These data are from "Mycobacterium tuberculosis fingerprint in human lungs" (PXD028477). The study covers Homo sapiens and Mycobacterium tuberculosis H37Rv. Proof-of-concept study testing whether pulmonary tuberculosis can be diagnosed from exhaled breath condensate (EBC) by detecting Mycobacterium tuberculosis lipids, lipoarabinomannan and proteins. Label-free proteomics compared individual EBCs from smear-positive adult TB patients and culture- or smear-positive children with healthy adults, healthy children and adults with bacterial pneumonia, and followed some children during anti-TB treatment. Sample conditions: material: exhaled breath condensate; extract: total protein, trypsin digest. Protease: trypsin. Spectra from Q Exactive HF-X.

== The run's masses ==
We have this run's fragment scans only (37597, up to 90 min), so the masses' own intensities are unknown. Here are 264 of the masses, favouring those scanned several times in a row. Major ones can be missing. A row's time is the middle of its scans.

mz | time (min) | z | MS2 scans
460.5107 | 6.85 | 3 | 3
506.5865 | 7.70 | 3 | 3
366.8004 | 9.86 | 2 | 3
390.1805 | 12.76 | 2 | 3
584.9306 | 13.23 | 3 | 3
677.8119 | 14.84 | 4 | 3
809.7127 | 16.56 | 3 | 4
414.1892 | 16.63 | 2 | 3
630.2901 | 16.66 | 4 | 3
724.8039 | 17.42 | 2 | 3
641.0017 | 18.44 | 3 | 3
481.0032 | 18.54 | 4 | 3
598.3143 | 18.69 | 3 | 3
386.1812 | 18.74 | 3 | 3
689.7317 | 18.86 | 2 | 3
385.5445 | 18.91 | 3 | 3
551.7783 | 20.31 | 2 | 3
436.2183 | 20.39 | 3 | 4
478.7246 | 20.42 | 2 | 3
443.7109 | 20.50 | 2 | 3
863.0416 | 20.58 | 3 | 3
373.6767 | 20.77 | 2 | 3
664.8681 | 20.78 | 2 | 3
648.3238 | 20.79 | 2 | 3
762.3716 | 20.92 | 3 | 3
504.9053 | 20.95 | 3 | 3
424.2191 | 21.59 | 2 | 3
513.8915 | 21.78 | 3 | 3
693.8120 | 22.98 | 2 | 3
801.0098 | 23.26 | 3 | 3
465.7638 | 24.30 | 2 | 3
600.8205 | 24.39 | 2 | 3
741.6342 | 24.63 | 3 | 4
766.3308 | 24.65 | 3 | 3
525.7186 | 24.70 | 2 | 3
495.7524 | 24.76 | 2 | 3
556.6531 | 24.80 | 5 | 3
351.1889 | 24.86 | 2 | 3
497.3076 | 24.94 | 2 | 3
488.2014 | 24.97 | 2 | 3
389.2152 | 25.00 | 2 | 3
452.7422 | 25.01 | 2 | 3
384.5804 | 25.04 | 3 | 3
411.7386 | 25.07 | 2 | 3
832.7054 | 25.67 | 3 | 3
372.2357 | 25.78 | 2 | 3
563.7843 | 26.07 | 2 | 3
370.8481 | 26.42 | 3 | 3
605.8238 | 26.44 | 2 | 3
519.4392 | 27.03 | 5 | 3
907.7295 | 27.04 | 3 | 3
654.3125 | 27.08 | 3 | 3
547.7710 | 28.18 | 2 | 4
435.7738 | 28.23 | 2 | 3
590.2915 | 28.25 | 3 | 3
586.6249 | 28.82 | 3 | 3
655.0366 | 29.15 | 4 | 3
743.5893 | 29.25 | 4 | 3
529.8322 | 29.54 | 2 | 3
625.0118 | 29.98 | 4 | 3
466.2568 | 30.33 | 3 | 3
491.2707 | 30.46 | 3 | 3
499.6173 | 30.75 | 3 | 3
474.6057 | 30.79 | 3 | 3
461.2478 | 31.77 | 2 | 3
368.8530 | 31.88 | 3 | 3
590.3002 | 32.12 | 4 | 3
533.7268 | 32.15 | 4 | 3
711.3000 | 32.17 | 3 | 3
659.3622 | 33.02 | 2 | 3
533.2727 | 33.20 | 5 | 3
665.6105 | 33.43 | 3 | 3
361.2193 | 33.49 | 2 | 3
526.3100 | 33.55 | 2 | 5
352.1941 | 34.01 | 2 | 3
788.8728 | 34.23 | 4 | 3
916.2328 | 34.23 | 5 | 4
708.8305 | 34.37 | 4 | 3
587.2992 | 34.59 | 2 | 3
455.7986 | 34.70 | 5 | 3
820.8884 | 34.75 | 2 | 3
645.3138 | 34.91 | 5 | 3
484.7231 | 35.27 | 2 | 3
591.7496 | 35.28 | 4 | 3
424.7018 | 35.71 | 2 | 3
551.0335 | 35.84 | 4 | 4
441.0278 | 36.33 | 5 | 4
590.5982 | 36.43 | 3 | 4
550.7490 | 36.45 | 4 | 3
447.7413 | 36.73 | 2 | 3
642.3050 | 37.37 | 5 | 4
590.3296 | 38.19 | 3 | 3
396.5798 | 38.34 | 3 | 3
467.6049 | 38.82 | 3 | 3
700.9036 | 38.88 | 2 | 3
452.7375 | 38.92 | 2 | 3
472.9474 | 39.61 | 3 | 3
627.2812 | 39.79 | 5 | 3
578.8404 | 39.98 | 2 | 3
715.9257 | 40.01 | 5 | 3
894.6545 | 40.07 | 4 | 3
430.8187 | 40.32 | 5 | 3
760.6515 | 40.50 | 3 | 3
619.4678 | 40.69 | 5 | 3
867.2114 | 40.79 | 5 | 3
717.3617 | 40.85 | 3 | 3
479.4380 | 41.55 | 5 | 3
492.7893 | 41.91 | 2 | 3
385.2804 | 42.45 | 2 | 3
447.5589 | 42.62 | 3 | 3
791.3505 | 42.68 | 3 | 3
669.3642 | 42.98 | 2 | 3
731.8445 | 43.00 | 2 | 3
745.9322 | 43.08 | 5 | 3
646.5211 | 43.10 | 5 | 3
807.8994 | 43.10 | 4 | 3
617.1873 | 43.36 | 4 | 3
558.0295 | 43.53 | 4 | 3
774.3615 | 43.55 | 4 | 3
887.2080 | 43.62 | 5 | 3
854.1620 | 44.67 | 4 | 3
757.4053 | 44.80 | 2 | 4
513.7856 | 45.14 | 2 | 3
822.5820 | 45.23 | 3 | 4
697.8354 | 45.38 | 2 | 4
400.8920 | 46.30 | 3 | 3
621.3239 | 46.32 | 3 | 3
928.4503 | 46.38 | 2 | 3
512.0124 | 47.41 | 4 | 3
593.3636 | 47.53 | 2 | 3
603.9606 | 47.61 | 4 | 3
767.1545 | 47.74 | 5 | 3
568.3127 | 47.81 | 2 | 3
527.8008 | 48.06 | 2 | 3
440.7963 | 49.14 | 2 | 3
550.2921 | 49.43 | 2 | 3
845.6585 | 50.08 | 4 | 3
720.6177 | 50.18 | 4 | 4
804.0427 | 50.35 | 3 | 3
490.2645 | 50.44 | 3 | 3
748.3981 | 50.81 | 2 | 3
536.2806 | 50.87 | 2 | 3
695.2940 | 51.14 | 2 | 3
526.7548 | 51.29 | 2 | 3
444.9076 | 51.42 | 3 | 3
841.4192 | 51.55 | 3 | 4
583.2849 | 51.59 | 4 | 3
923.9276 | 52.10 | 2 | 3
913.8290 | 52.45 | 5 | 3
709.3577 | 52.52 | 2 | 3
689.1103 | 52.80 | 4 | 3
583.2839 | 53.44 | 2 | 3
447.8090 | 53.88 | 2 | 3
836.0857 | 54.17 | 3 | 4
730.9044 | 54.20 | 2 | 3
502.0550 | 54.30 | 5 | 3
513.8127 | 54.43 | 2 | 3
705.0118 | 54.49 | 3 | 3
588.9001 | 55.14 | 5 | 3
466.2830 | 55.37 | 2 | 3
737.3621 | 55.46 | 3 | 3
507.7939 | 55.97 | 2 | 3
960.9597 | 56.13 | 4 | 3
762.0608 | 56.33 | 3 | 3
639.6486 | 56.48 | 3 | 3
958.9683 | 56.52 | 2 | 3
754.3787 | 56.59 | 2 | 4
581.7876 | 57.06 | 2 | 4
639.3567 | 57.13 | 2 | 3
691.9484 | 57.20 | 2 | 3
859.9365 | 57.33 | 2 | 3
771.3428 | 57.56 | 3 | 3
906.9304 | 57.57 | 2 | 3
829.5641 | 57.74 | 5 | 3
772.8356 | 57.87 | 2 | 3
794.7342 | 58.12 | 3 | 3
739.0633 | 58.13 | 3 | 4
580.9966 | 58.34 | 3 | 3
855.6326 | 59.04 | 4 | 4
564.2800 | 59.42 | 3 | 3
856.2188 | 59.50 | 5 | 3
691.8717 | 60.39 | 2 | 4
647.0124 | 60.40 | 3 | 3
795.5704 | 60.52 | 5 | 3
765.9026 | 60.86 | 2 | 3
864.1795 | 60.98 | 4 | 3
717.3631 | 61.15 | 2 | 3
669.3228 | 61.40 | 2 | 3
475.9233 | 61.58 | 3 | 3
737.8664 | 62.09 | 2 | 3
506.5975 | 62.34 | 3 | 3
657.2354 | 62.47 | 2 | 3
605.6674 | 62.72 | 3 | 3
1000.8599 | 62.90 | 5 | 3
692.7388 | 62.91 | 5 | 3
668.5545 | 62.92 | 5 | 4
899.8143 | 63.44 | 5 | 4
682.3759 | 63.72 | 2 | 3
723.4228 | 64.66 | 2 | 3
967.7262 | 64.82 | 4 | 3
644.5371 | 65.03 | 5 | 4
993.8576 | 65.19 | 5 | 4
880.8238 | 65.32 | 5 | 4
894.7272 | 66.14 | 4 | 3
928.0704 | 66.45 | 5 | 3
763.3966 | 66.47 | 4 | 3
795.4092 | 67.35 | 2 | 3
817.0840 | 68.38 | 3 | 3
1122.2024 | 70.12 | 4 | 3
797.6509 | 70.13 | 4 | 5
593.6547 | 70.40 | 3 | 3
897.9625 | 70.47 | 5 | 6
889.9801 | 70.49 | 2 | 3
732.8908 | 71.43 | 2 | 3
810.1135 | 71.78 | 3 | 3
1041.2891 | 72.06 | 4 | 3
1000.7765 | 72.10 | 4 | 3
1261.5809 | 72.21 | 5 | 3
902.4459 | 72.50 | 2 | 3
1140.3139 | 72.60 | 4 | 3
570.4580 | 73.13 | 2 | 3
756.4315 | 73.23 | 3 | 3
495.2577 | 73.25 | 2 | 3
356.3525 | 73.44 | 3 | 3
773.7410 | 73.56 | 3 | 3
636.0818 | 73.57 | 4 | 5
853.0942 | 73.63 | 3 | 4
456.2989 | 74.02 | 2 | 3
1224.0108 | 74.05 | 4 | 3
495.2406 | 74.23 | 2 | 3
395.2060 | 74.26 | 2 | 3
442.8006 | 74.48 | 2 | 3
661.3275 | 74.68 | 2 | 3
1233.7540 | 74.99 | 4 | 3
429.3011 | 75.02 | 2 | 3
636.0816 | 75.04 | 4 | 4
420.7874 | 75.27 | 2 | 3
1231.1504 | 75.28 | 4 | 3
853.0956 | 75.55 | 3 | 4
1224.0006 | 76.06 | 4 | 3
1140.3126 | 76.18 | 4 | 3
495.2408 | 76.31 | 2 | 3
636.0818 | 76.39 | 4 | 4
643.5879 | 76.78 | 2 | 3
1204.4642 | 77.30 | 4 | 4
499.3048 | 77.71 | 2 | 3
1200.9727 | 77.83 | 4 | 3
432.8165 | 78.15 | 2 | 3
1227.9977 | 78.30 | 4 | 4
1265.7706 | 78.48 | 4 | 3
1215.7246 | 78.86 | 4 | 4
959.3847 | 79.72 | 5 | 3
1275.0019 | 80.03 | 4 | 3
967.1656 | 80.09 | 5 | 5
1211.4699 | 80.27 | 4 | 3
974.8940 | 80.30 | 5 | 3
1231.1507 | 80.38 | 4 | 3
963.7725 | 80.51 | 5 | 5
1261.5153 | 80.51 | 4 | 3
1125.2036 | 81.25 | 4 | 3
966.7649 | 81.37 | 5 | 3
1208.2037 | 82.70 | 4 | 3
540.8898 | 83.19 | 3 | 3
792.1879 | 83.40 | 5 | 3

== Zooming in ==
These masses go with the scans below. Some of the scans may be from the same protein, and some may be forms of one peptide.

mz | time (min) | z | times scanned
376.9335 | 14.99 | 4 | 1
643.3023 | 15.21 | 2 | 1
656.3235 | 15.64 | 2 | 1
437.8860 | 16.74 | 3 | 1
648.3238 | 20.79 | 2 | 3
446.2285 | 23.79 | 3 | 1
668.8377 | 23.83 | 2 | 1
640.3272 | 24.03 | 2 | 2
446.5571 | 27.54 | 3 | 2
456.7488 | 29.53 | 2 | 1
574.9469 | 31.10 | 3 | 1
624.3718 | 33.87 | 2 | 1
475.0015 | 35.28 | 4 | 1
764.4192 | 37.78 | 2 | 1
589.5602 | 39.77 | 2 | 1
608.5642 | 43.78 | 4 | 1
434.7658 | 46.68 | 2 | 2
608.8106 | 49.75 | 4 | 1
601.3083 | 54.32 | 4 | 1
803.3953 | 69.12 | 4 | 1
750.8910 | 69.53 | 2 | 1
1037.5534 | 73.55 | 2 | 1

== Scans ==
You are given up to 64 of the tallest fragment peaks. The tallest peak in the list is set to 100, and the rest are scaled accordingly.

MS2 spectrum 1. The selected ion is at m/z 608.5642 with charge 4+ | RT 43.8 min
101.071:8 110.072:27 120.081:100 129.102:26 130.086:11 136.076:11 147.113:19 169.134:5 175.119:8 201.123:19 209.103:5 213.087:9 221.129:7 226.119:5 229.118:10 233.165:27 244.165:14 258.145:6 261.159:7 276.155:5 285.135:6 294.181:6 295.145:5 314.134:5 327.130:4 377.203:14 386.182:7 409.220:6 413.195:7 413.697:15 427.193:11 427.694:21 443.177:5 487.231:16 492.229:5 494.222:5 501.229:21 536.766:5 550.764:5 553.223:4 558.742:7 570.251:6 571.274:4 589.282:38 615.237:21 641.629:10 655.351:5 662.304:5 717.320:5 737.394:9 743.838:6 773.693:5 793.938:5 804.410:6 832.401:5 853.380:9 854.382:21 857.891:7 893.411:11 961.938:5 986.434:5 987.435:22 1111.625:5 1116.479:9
Fragment annotation: y1 +K (147.113), y2 +F (294.181), y9 (1111.625), y12^2 +FQS (737.394), y13^2 +L (793.938), b5 (570.251), b6 +F (717.320), y1-H2O (129.102), y1-NH3 (130.086), y11-NH3^2 (655.351), b2-H2O (226.119), b5-NH3 (553.223), PDN internal (327.130), imm. Q (101.071), imm. H (110.072), imm. F (120.081)
ID: DKPDNFQLFQSPHGK[Carbamidomethyl]DLLFK
Confidence in the match: 20%
Runners-up: DKPDNFQLFQSPH[Carbamidomethyl]GKDLLFK (confidence 15%)

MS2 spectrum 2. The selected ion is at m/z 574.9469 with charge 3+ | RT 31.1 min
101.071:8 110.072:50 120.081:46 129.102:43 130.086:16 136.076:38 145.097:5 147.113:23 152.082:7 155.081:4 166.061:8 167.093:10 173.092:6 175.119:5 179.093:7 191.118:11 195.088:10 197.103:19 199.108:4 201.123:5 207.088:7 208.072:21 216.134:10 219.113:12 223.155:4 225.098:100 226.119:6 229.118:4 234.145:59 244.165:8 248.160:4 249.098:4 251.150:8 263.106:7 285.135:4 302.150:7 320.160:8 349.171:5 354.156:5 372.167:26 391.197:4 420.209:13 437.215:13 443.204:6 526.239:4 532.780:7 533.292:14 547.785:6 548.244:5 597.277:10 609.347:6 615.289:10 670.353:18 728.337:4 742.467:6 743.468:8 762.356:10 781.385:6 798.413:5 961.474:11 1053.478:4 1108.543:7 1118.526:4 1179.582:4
Fragment annotation: y1 +K (147.113), y2 +S (234.145), y3 +D (349.171), y4 +A (420.209), y5 +L (533.292), y6 +H (670.353), y7 +Q (798.413), y8 +Y (961.474), y9 +F (1108.543), y10 +A (1179.582), b2 +SH (225.098), b3 +F (372.167), b4 +A (443.204), b6 +TA (615.289), b7 +F (762.356), b9 +YQ (1053.478), y1-H2O (129.102), y1-NH3 (130.086), y2-H2O (216.134), y7-NH3 (781.385), y7-NH3^2 (391.197), b2-H2O (207.088), b3-H2O (354.156), b5-H2O (526.239), b6-H2O (597.277), a2 (197.103), AT-CO internal (145.097), AT-H2O internal (155.081), AT internal (173.092), FA-CO internal (191.118), FA internal (219.113), HL-CO internal (223.155), HL internal (251.150), HF internal (285.135), FAT-H2O internal (302.150), FAT internal (320.160), HLAD internal (437.215), imm. Q (101.071), imm. H (110.072), imm. F (120.081), imm. Y (136.076)
ID: SHFATAFYQHLADSK
Confidence in the match: 99%

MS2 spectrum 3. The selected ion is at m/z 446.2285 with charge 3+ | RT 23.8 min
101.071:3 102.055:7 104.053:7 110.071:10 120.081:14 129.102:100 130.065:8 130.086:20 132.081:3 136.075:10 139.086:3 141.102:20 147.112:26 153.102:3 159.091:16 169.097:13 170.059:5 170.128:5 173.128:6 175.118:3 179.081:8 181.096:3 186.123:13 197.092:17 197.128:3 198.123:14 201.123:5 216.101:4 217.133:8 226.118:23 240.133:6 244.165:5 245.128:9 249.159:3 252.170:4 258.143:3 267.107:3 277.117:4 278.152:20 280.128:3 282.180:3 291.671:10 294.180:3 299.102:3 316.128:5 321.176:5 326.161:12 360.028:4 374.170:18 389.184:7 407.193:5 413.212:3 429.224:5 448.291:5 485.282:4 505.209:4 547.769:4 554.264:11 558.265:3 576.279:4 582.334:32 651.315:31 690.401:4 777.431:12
Fragment annotation: y1 +K (147.112), y2 +M (278.152), y3 +E (407.193), y4 +F (554.264), y5 +P (651.315), y5^2 (326.161), y8^2 +WEK (547.769), b3 +GK[Carbamidomethyl]W (429.224), b4 +E (558.265), y1-H2O (129.102), y1-NH3 (130.086), y3-H2O (389.184), b2-NH3 (226.118), PFE internal (374.170), PFEM internal (505.209), imm. E (102.055), imm. M (104.053), imm. F (120.081), imm. W (159.091)
ID: GK[Carbamidomethyl]WEKPFEMK
Confidence in the match: 50%
Runners-up: [Carbamidomethyl]-GKWEKPFEMK (confidence 20%)

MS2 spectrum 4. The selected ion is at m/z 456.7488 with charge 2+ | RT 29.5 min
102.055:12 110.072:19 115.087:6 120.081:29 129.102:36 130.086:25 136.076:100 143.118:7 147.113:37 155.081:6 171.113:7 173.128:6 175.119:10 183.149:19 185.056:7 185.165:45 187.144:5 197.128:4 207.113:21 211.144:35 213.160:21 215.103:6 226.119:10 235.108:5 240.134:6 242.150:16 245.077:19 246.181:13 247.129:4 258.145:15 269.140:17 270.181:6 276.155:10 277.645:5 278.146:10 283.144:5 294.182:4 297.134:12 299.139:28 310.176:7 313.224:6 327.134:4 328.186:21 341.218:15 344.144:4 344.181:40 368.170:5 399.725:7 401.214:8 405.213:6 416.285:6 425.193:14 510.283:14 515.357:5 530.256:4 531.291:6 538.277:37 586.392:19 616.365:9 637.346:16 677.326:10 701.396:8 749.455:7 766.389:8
Fragment annotation: -
ID: unassigned

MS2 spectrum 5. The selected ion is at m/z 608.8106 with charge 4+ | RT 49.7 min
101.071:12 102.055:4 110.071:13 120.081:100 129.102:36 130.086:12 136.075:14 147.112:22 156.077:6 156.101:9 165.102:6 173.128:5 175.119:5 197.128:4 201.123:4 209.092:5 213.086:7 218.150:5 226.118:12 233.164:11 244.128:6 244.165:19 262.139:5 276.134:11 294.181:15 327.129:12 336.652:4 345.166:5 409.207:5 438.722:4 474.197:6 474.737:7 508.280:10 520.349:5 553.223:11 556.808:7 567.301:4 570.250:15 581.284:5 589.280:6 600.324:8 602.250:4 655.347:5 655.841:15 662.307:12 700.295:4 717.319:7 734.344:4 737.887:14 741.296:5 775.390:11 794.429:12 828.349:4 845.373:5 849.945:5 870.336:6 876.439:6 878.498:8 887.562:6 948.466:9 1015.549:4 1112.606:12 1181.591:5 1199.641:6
Fragment annotation: y1 +K (147.112), y2 +F (294.181), y4 +LL (520.349), y7 +GK[Carboxymethyl]D (878.498), y8 +H (1015.549), y8^2 (508.280), y9 +P (1112.606), y9^2 (556.808), y10 +S (1199.641), y10^2 (600.324), y12^2 +FQ (737.887), y13^2 +L (794.429), b2 +DK (244.128), b5 +PDN (570.250), b6 +F (717.319), b7 +Q (845.373), y1-H2O (129.102), y1-NH3 (130.086), y11-H2O^2 (655.347), y11-NH3^2 (655.841), y14-NH3^2 (849.945), b2-H2O (226.118), b5-NH3 (553.223), b6-NH3 (700.295), b7-NH3 (828.349), PD internal (213.086), FQ internal (276.134), PDN internal (327.129), PDNF internal (474.197), imm. Q (101.071), imm. H (110.071), imm. F (120.081)
ID: DKPDNFQLFQSPHGK[Carboxymethyl]DLLFK
Confidence in the match: 70%

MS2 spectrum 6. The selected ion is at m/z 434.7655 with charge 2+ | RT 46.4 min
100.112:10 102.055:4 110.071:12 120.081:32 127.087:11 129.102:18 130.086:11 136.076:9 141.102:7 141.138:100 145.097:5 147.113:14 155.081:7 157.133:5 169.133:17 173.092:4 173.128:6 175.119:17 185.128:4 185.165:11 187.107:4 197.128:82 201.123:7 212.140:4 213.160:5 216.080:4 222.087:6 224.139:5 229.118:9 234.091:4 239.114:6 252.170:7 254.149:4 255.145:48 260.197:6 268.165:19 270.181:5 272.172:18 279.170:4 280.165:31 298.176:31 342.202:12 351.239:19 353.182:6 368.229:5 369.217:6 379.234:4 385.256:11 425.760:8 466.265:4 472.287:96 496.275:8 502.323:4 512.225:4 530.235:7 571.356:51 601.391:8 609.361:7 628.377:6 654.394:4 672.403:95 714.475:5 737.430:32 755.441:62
Fragment annotation: y1 +R (175.119), y2 +P (272.172), y4 +IS (472.287), y5 +V (571.356), y7 +SP (755.441), b2 +LS (201.123), b3 +P (298.176), y2-NH3 (255.145), y7-H2O (737.430), y7-H2O^2 (369.217), b3-H2O (280.165), b4-H2O (379.234), a2 (173.128), a3 (270.181), prec-H2O^2 (425.760)
ID: LSPVISPR
Confidence in the match: 90%

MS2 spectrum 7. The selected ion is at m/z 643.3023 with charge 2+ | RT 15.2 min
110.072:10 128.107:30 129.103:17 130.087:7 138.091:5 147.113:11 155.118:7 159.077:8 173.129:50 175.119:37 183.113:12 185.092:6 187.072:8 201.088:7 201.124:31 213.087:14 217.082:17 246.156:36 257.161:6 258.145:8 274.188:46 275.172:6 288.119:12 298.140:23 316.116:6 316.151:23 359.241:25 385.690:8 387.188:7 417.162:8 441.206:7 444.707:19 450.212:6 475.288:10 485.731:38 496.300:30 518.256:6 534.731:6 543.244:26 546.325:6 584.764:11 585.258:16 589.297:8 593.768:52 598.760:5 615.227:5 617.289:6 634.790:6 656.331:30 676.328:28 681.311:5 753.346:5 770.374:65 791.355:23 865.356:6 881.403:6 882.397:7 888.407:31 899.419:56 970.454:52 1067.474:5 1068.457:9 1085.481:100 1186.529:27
Fragment annotation: y1 +R (175.119), y2 +A (246.156), y3 +L (359.241), y4 +H (496.300), y5 +C[Carbamidomethyl] (656.331), y6 +N (770.374), y6^2 (385.690), y7 +E (899.419), y7^2 (450.212), y8 +A (970.454), y8^2 (485.731), y9 +D (1085.481), y9^2 (543.244), y10 +T (1186.529), y10^2 (593.768), b2 +VT (201.124), b3 +D (316.151), b4 +A (387.188), y6-NH3 (753.346), y7-H2O (881.403), y7-NH3 (882.397), y7-H2O^2 (441.206), y9-H2O (1067.474), y9-NH3 (1068.457), y9-NH3^2 (534.731), y10-H2O^2 (584.764), y10-NH3^2 (585.258), b2-H2O (183.113), b3-H2O (298.140), a2 (173.129), prec-NH3^2 (634.790), DA-CO internal (159.077), DA internal (187.072), AE internal (201.088), TD internal (217.082), TDA internal (288.119), DAE internal (316.116), TDAE internal (417.162), imm. H (110.072)
ID: VTDAENC[Carbamidomethyl]HLAR
Confidence in the match: 99%

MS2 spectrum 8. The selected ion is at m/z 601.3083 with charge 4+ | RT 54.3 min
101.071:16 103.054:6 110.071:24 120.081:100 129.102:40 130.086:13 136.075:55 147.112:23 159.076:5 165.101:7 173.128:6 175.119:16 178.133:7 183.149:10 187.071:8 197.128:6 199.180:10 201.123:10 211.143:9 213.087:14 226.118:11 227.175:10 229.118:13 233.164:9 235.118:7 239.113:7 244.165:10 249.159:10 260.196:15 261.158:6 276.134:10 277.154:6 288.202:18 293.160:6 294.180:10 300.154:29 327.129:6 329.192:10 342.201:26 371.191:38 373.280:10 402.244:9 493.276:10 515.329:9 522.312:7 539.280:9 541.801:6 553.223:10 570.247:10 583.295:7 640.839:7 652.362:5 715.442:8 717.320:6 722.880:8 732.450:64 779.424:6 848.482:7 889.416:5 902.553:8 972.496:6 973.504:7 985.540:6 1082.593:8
Fragment annotation: y1 +K (147.112), y2 +F (294.180), y7 (848.482), y8 +H (985.540), y8^2 (493.276), y9 +P (1082.593), y9^2 (541.801), y12^2 +FQS (722.880), y13^2 +L (779.424), b5 (570.247), b6 +F (717.320), y1-H2O (129.102), y1-NH3 (130.086), y2-NH3 (277.154), y11-NH3^2 (640.839), b2-H2O (226.118), b5-NH3 (553.223), PDN internal (327.129), DLL internal (342.201), imm. Q (101.071), imm. H (110.071), imm. F (120.081)
ID: DKPDNFQLFQSPHGK[Formyl]DLLFK
Confidence in the match: 35%

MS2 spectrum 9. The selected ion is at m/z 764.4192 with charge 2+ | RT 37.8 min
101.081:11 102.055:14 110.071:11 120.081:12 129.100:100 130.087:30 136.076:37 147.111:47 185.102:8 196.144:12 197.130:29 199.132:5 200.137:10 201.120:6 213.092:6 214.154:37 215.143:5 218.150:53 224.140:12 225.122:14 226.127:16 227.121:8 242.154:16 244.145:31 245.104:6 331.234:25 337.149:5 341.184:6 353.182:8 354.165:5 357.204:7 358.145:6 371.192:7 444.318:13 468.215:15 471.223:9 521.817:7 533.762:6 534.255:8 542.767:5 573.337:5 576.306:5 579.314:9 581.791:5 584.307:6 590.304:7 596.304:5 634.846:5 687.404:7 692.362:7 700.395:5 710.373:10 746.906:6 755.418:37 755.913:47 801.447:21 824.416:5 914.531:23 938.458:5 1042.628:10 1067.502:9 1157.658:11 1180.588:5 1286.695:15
Fragment annotation: y1 +K (147.111), y2 +A (218.150), y3 +L (331.234), y4 +L (444.318), y6 +NE (687.404), y7 +N (801.447), y8 +L (914.531), y9 +K (1042.628), y9^2 (521.817), y10 +D (1157.658), y11 +E (1286.695), y12^2 +L (700.395), b3 +QLE (371.192), b9^2 (542.767), y1-NH3 (130.087), y11-H2O^2 (634.846), b2-H2O (224.140), b2-NH3 (225.122), b3-H2O (353.182), b3-NH3 (354.165), b5-H2O (596.304), b6-NH3 (710.373), b7-NH3 (824.416), b8-NH3 (938.458), b9-NH3 (1067.502), b9-H2O^2 (533.762), b9-NH3^2 (534.255), b10-NH3 (1180.588), b10-H2O^2 (590.304), a2 (214.154), prec-H2O^2 (755.418), prec-NH3^2 (755.913), LNNE internal (471.223), imm. E (102.055)
ID: QLEDKLNNELLAK
Confidence in the match: 99%

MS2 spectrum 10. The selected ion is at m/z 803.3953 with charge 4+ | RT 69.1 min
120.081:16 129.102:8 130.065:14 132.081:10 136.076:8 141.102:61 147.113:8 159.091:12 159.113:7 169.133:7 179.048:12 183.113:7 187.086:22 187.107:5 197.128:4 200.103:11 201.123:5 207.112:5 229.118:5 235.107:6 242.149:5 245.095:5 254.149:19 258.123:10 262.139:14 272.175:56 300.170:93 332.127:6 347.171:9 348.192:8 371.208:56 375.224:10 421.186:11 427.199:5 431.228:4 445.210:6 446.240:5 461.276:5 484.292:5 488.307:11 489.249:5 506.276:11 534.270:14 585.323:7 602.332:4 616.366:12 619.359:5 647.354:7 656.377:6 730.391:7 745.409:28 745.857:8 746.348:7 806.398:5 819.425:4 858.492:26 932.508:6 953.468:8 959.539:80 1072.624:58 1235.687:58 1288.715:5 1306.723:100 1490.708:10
Fragment annotation: -
ID: no peptide assigned

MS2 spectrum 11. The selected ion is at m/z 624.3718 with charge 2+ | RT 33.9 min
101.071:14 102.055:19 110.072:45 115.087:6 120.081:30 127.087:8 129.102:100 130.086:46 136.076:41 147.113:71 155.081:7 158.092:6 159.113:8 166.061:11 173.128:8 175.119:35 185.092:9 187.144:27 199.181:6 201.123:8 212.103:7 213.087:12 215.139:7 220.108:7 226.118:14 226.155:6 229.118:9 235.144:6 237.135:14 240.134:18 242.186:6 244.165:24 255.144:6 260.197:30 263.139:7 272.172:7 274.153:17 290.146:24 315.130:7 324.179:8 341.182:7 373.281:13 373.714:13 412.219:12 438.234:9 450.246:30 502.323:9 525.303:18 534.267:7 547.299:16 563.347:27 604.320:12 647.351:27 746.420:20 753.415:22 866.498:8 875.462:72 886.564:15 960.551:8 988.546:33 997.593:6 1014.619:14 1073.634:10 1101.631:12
Fragment annotation: y1 +K (147.113), y2 +L (260.197), y3 +L (373.281), y4 +E (502.323), b2 +KP (226.155), b7 (746.420), b7^2 (373.714), b8 +E (875.462), b8^2 (438.234), b9 +L (988.546), b10 +L (1101.631), y1-H2O (129.102), y1-NH3 (130.086), y2-H2O (242.186), a9 (960.551), a10 (1073.634), imm. E (102.055)
ID: KPPPS[Dehydrated]KEELLK
Confidence in the match: 40%
Runners-up: KPPPSKE[Dehydrated]ELLK (confidence 40%)

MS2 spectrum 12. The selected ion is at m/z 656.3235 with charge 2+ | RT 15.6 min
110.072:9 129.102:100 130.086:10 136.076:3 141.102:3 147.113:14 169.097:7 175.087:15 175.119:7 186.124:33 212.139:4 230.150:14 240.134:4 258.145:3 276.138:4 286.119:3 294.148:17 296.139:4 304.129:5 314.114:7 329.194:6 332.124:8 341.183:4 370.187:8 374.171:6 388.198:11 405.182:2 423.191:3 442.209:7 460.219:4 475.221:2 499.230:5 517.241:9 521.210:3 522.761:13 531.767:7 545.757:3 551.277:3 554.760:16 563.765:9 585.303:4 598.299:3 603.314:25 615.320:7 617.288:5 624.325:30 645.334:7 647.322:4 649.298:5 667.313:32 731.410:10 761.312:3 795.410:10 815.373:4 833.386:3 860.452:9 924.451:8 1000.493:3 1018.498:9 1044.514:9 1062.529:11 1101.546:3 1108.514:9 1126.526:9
Fragment annotation: y1 +K (147.113), y2 +M[Oxidation] (294.148), y3 +E (423.191), y5 +PF (667.313), y6 +K (795.410), y7 +E (924.451), y8 +W[Oxidation] (1126.526), y8^2 (563.765), b2 +GK (186.124), b3 +W[Oxidation] (388.198), b4 +E (517.241), b5 +K (645.334), b8 +PFE (1018.498), y1-H2O (129.102), y1-NH3 (130.086), y2-CH4SO (230.150), y2-H2O (276.138), y3-H2O (405.182), y5-CH4SO (603.314), y5-H2O (649.298), y6-CH4SO (731.410), y7-CH4SO (860.452), y8-CH4SO (1062.529), y8-H2O (1108.514), y8-CH4SO^2 (531.767), y8-H2O^2 (554.760), b2-NH3 (169.097), b3-H2O (370.187), b4-H2O (499.230), b8-H2O (1000.493), prec-CH4SO^2 (624.325), prec-H2O^2 (647.322), PFE internal (374.171), KW[Oxidation]E-H2O internal (442.209), KW[Oxidation]E internal (460.219), PFEM[Oxidation] internal (521.210)
ID: GKW[Oxidation]EKPFEM[Oxidation]K
Confidence in the match: 90%

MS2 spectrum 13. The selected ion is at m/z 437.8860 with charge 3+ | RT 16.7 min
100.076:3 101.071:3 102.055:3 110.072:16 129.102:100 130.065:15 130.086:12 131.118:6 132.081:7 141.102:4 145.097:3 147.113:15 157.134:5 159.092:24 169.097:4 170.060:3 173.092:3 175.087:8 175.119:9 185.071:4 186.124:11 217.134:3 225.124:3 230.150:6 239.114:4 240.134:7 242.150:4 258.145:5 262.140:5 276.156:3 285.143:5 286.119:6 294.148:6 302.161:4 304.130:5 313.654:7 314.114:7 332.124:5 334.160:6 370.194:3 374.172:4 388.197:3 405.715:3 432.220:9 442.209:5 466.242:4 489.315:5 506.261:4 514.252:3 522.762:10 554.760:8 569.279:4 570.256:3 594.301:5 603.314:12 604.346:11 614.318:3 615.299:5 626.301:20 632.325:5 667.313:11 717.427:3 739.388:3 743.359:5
The same neutral mass as scan 12, in a different charge state. Shared peaks include scan 12's b2, b3, y1, y2 and y5.
Fragment annotation: y1 +K (147.113), y2 +M[Oxidation] (294.148), y4 +FE (570.256), y5 +P (667.313), y5^2 (334.160), b2 +GK (186.124), b3 +W[Oxidation] (388.197), y1-H2O (129.102), y1-NH3 (130.086), y2-CH4SO (230.150), y4-CH4SO (506.261), y5-CH4SO (603.314), y5-CH4SO^2 (302.161), y8-H2O^2 (554.760), b2-NH3 (169.097), PFE internal (374.172), imm. E (102.055), imm. W (159.092)
ID: GKW[Oxidation]EKPFEM[Oxidation]K
Confidence in the match: 90%

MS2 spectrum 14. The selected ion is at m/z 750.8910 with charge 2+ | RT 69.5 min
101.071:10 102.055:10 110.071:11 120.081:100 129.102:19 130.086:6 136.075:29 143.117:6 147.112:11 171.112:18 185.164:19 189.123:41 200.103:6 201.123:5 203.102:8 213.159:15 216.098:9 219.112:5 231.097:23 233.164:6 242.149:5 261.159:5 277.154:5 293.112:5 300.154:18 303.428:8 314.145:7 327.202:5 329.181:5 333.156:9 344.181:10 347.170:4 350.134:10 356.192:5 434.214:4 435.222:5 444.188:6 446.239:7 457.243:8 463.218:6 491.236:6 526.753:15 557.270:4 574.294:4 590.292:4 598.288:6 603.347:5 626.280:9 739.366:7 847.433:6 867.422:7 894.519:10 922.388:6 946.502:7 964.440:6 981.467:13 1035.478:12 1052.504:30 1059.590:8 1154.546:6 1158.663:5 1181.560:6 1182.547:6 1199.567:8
Fragment annotation: y2 +VA (189.123), b2 +LG (171.112), b3 +E (300.154), b4 +Y (463.218), b5 +Y (626.280), b6 +L (739.366), b7 +Q (867.422), b8 +N (981.467), b9 +A (1052.504), b10 +F (1199.567), b8-NH3 (964.440), b9-NH3 (1035.478), b10-H2O (1181.560), b10-NH3 (1182.547), a2 (143.117), a4 (435.222), a5 (598.288), LV-CO internal (185.164), LV internal (213.159), AF internal (219.112), FL-CO internal (233.164), LQ internal (242.149), FL internal (261.159), YL internal (277.154), EY internal (293.112), QNA internal (314.145), NAF internal (333.156), GEY internal (350.134), LQN internal (356.192), NAFL internal (446.239), imm. Q (101.071), imm. E (102.055), imm. F (120.081), imm. Y (136.075)
ID: LGEYYLQNAFLVA
Confidence in the match: 99%

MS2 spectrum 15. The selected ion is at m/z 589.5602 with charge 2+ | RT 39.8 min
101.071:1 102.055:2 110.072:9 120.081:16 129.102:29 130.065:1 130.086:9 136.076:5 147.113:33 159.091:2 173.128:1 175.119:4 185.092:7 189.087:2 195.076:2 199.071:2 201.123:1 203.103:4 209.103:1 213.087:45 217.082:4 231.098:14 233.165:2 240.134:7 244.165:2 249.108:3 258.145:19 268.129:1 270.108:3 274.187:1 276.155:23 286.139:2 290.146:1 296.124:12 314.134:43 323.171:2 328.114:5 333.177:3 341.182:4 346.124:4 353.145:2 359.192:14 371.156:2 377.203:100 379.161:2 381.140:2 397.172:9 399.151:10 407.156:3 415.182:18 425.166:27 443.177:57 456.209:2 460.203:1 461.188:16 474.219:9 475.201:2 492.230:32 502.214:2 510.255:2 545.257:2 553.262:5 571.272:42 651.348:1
Fragment annotation: -
ID: no peptide assigned

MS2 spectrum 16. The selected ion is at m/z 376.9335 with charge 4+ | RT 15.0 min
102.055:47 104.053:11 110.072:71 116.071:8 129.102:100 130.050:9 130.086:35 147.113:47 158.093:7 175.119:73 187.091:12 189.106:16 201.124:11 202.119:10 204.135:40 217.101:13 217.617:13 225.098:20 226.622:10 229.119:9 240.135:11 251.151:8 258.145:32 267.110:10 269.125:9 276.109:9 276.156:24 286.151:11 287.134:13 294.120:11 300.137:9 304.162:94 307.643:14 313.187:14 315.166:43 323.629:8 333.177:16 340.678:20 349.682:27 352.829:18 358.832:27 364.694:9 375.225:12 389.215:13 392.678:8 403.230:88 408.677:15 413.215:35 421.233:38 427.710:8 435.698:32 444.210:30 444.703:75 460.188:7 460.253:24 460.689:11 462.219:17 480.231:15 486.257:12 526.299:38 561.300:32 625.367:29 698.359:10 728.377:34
Fragment annotation: y1 +R (175.119), y2 +E (304.162), y3 +V (403.230), y3^2 (202.119), b2 +ER (286.151), b4 +GH (480.231), y1-NH3 (158.093), y2-NH3 (287.134), b2-NH3 (269.125), b4-H2O (462.219), a1 (102.055), imm. M (104.053), imm. H (110.072)
ID: ERGHM[Oxidation]LE[Dehydrated]NHVER
Confidence in the match: 25%
Runners-up: E[Dehydrated]RGHM[Oxidation]LENHVER (confidence 10%)

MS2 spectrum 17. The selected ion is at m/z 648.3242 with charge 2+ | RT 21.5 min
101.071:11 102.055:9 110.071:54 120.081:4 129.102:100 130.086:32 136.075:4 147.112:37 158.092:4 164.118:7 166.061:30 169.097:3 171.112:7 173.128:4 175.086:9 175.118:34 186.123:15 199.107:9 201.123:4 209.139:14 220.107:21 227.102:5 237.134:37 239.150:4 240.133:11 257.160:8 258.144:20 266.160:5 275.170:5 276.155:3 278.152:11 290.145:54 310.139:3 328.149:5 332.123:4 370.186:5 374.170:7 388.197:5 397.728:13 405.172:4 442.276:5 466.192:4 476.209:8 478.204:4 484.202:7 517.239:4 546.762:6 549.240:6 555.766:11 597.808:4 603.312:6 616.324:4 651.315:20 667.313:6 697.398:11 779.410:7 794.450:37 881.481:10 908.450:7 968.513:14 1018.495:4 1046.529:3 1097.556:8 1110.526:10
Relative to scan 12, this peptide measures about 16.00 Da lighter. Shared peaks include scan 12's b2, b3, b4, b8 and y1. Moved by the same mass: that scan's y2 to 278.152, y5 to 651.315, y6 to 779.410, y7 to 908.450, y8 to 1110.526.
Fragment annotation: y1 +K (147.112), y2 +M (278.152), y5 +PFE (651.315), y6 +K (779.410), y7 +E (908.450), y8 +W[Oxidation] (1110.526), y8^2 (555.766), b2 +GK (186.123), b3 +W[Oxidation] (388.197), b4 +E (517.239), b8 (1018.495), y1-H2O (129.102), y1-NH3 (130.086), y8-H2O^2 (546.762), b2-NH3 (169.097), b3-H2O (370.186), PFE internal (374.170), imm. E (102.055), imm. F (120.081)
ID: GKW[Oxidation]EKPFEMK
Confidence in the match: 90%

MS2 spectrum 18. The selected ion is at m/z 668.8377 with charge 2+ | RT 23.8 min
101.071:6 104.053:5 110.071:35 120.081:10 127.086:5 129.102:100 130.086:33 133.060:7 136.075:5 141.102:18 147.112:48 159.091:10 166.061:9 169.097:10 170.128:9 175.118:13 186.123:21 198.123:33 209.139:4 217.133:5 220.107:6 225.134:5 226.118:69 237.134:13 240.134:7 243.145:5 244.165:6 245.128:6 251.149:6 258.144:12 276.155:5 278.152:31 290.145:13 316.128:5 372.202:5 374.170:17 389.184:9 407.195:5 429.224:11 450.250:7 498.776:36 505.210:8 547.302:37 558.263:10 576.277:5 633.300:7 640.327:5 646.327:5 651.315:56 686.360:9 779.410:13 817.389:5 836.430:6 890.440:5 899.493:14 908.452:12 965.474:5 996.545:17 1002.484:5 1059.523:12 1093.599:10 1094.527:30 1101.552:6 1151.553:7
Fragment annotation: -
ID: not identified

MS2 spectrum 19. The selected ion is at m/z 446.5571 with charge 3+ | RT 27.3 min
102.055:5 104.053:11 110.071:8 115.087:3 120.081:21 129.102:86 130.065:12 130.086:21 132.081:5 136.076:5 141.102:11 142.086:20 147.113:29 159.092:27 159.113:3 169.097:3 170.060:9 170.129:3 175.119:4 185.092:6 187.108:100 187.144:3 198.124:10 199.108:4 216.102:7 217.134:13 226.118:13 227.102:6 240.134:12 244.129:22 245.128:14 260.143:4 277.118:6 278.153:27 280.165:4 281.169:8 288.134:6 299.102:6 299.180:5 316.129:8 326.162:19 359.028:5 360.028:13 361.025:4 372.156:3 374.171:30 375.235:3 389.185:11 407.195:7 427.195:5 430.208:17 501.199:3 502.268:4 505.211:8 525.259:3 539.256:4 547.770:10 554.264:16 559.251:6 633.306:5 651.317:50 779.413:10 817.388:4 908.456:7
Relative to scan 17, this peptide measures about 42.02 Da heavier. The peaks in common include that scan's y1, y2, y5, y6 and y7. Moved by the same mass: that scan's b3 to 430.208, b4 to 559.251.
Fragment annotation: y1 +K (147.113), y2 +M (278.153), y3 +E (407.195), y4 +F (554.264), y5 +P (651.317), y5^2 (326.162), y6 +K (779.413), y7 +E (908.456), y8^2 +W (547.770), b2 +GK[Carboxymethyl] (244.129), b3 +W (430.208), b4 +E (559.251), y1-H2O (129.102), y1-NH3 (130.086), y2-H2O (260.143), y3-H2O (389.185), y5-H2O (633.306), y8-NH3^2 (539.256), b2-H2O (226.118), b2-NH3 (227.102), PF-CO internal (217.134), PF internal (245.128), FE internal (277.118), WE-CO internal (288.134), WE internal (316.129), PFE internal (374.171), EKPF internal (502.268), PFEM internal (505.211), imm. E (102.055), imm. M (104.053), imm. F (120.081), imm. W (159.092)
ID: GK[Carboxymethyl]WEKPFEMK
Confidence in the match: 70%

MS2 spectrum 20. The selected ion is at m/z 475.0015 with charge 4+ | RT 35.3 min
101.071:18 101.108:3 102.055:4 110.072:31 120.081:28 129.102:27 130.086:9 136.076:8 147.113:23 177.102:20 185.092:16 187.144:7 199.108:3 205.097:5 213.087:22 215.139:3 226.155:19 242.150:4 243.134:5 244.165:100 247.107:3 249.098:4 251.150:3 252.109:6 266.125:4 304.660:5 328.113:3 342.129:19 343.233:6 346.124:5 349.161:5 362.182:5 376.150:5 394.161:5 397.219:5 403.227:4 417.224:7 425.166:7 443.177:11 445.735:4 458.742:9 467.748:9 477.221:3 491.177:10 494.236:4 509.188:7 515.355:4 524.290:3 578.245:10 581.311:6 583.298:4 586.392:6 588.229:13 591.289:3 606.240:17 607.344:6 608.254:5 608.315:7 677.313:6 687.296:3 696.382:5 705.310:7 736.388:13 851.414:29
Fragment annotation: y3 +HQL (397.219), y5 +PN (608.315), y5^2 (304.660), b2 +GF (205.097), b5 +QHL (583.298), b6 +L (696.382), b7^2 +H (417.224), b8^2 +T (467.748), b9^2 +L (524.290), b10^2 +N (581.311), y2-H2O (242.150), y2-NH3 (243.134), y4-NH3 (494.236), y5-NH3 (591.289), b8-H2O^2 (458.742), a2 (177.102), PNH internal (349.161), QPNH internal (477.221), imm. Q (101.071), imm. H (110.072), imm. F (120.081)
ID: GFQHLLHTLNQPNHQL
Confidence in the match: 98%

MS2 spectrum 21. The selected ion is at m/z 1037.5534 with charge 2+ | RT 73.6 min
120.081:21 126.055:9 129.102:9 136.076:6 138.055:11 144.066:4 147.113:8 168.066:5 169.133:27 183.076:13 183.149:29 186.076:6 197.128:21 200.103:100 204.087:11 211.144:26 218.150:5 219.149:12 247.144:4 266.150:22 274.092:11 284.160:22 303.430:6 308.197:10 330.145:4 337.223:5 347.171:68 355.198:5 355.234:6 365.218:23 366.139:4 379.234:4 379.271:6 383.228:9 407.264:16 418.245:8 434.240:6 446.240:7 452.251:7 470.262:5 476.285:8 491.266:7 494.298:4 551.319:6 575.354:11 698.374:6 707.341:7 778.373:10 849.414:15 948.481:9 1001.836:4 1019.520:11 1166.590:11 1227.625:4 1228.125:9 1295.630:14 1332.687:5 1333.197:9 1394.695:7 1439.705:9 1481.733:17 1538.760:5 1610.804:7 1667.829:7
Fragment annotation: y1 +K (147.113), y2 +A (218.150), y4 +C[Carbamidomethyl]I (491.266), y6 +TD (707.341), y7 +A (778.373), y8 +A (849.414), y9 +V (948.481), y10 +A (1019.520), y11 +F (1166.590), y12 +E (1295.630), y13 +V (1394.695), y14 +S (1481.733), y16 +SV (1667.829), b2 +PL (211.144), b3 +P (308.197), b4 +V (407.264), b5 +S (494.298), y1-H2O (129.102), b5-H2O (476.285), b6-H2O (575.354), a2 (183.149), a4 (379.271), PVS-H2O internal (266.150), PVS internal (284.160), PVSV internal (383.228), PVSVS internal (470.262), imm. F (120.081)
ID: PLPVSVSVEFAVAATDC[Carbamidomethyl]IAK
Confidence in the match: 99%

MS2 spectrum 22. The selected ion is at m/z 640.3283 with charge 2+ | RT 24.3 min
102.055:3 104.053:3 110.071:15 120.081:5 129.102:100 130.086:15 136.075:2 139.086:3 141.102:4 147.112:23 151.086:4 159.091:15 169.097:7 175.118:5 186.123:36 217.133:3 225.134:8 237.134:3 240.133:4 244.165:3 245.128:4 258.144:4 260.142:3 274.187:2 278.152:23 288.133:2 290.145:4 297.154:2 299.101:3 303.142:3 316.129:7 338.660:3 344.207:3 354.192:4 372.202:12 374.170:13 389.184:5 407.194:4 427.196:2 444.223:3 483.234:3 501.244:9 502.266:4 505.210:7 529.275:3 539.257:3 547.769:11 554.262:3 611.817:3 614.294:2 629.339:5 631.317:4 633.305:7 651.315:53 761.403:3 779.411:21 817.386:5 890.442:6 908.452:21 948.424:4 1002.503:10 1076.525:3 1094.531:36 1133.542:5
Against scan 17, this peptide measures about 15.99 Da lighter. Recurring here: scan 17's b2, y1, y2, y5, y6 and y7. Shifted by that mass, divided by the ion's charge: scan 17's b3 to 372.202, b4 to 501.244, b8 to 1002.503, y8 to 1094.531, y8^2 to 547.769.
Fragment annotation: y1 +K (147.112), y2 +M (278.152), y3 +E (407.194), y4 +F (554.262), y5 +P (651.315), y6 +K (779.411), y7 +E (908.452), y8 +W (1094.531), y8^2 (547.769), y9^2 +K (611.817), b2 +GK (186.123), b3 +W (372.202), b4 +E (501.244), b5 +K (629.339), b8 +PFE (1002.503), b9 +M (1133.542), y1-H2O (129.102), y1-NH3 (130.086), y2-H2O (260.142), y3-H2O (389.184), y5-H2O (633.305), y6-H2O (761.403), y7-H2O (890.442), y8-H2O (1076.525), y8-NH3^2 (539.257), b2-NH3 (169.097), b3-H2O (354.192), b4-H2O (483.234), a3 (344.207), prec-H2O^2 (631.317), PF-CO internal (217.133), EK-H2O internal (240.133), PF internal (245.128), EK internal (258.144), WE-CO internal (288.133), WE internal (316.129), PFE internal (374.170), KWE internal (444.223), EKPF internal (502.266), PFEM internal (505.210), imm. E (102.055), imm. M (104.053), imm. F (120.081), imm. W (159.091)
ID: GKWEKPFEMK
Confidence in the match: 99%

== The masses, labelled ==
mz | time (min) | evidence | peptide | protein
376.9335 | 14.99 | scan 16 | ERGHM[Oxidation]LE[Dehydrated]NHVER (only a guess) | ITIH1, if the peptide is right
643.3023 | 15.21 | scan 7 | VTDAENC[Carbamidomethyl]HLAR | -
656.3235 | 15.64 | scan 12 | GKW[Oxidation]EKPFEM[Oxidation]K | -
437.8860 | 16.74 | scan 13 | GKW[Oxidation]EKPFEM[Oxidation]K | -
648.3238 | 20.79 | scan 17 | GKW[Oxidation]EKPFEMK | -
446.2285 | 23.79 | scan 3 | GK[Carbamidomethyl]WEKPFEMK (only a guess) | -
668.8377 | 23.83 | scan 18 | not assigned | -
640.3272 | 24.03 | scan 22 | GKWEKPFEMK | -
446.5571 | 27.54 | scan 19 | GK[Carboxymethyl]WEKPFEMK (uncertain) | -
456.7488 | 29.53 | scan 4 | not assigned | -
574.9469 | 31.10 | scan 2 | SHFATAFYQHLADSK | -
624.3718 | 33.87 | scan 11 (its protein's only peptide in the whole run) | KPPPS[Dehydrated]KEELLK (only a guess) | EIF4G2, if the peptide is right (rests on one peptide)
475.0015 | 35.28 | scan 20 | GFQHLLHTLNQPNHQL | -
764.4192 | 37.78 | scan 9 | QLEDKLNNELLAK | -
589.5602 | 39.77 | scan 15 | not assigned | -
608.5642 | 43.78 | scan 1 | DKPDNFQLFQSPHGK[Carbamidomethyl]DLLFK (only a guess) | -
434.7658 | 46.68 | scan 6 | LSPVISPR | PDE4D (or a close relative)
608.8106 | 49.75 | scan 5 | DKPDNFQLFQSPHGK[Carboxymethyl]DLLFK (uncertain) | -
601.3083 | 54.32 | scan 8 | DKPDNFQLFQSPHGK[Formyl]DLLFK (only a guess) | -
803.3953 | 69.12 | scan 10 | not assigned | -
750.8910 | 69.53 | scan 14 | LGEYYLQNAFLVA | -
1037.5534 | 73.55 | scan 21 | PLPVSVSVEFAVAATDC[Carbamidomethyl]IAK | -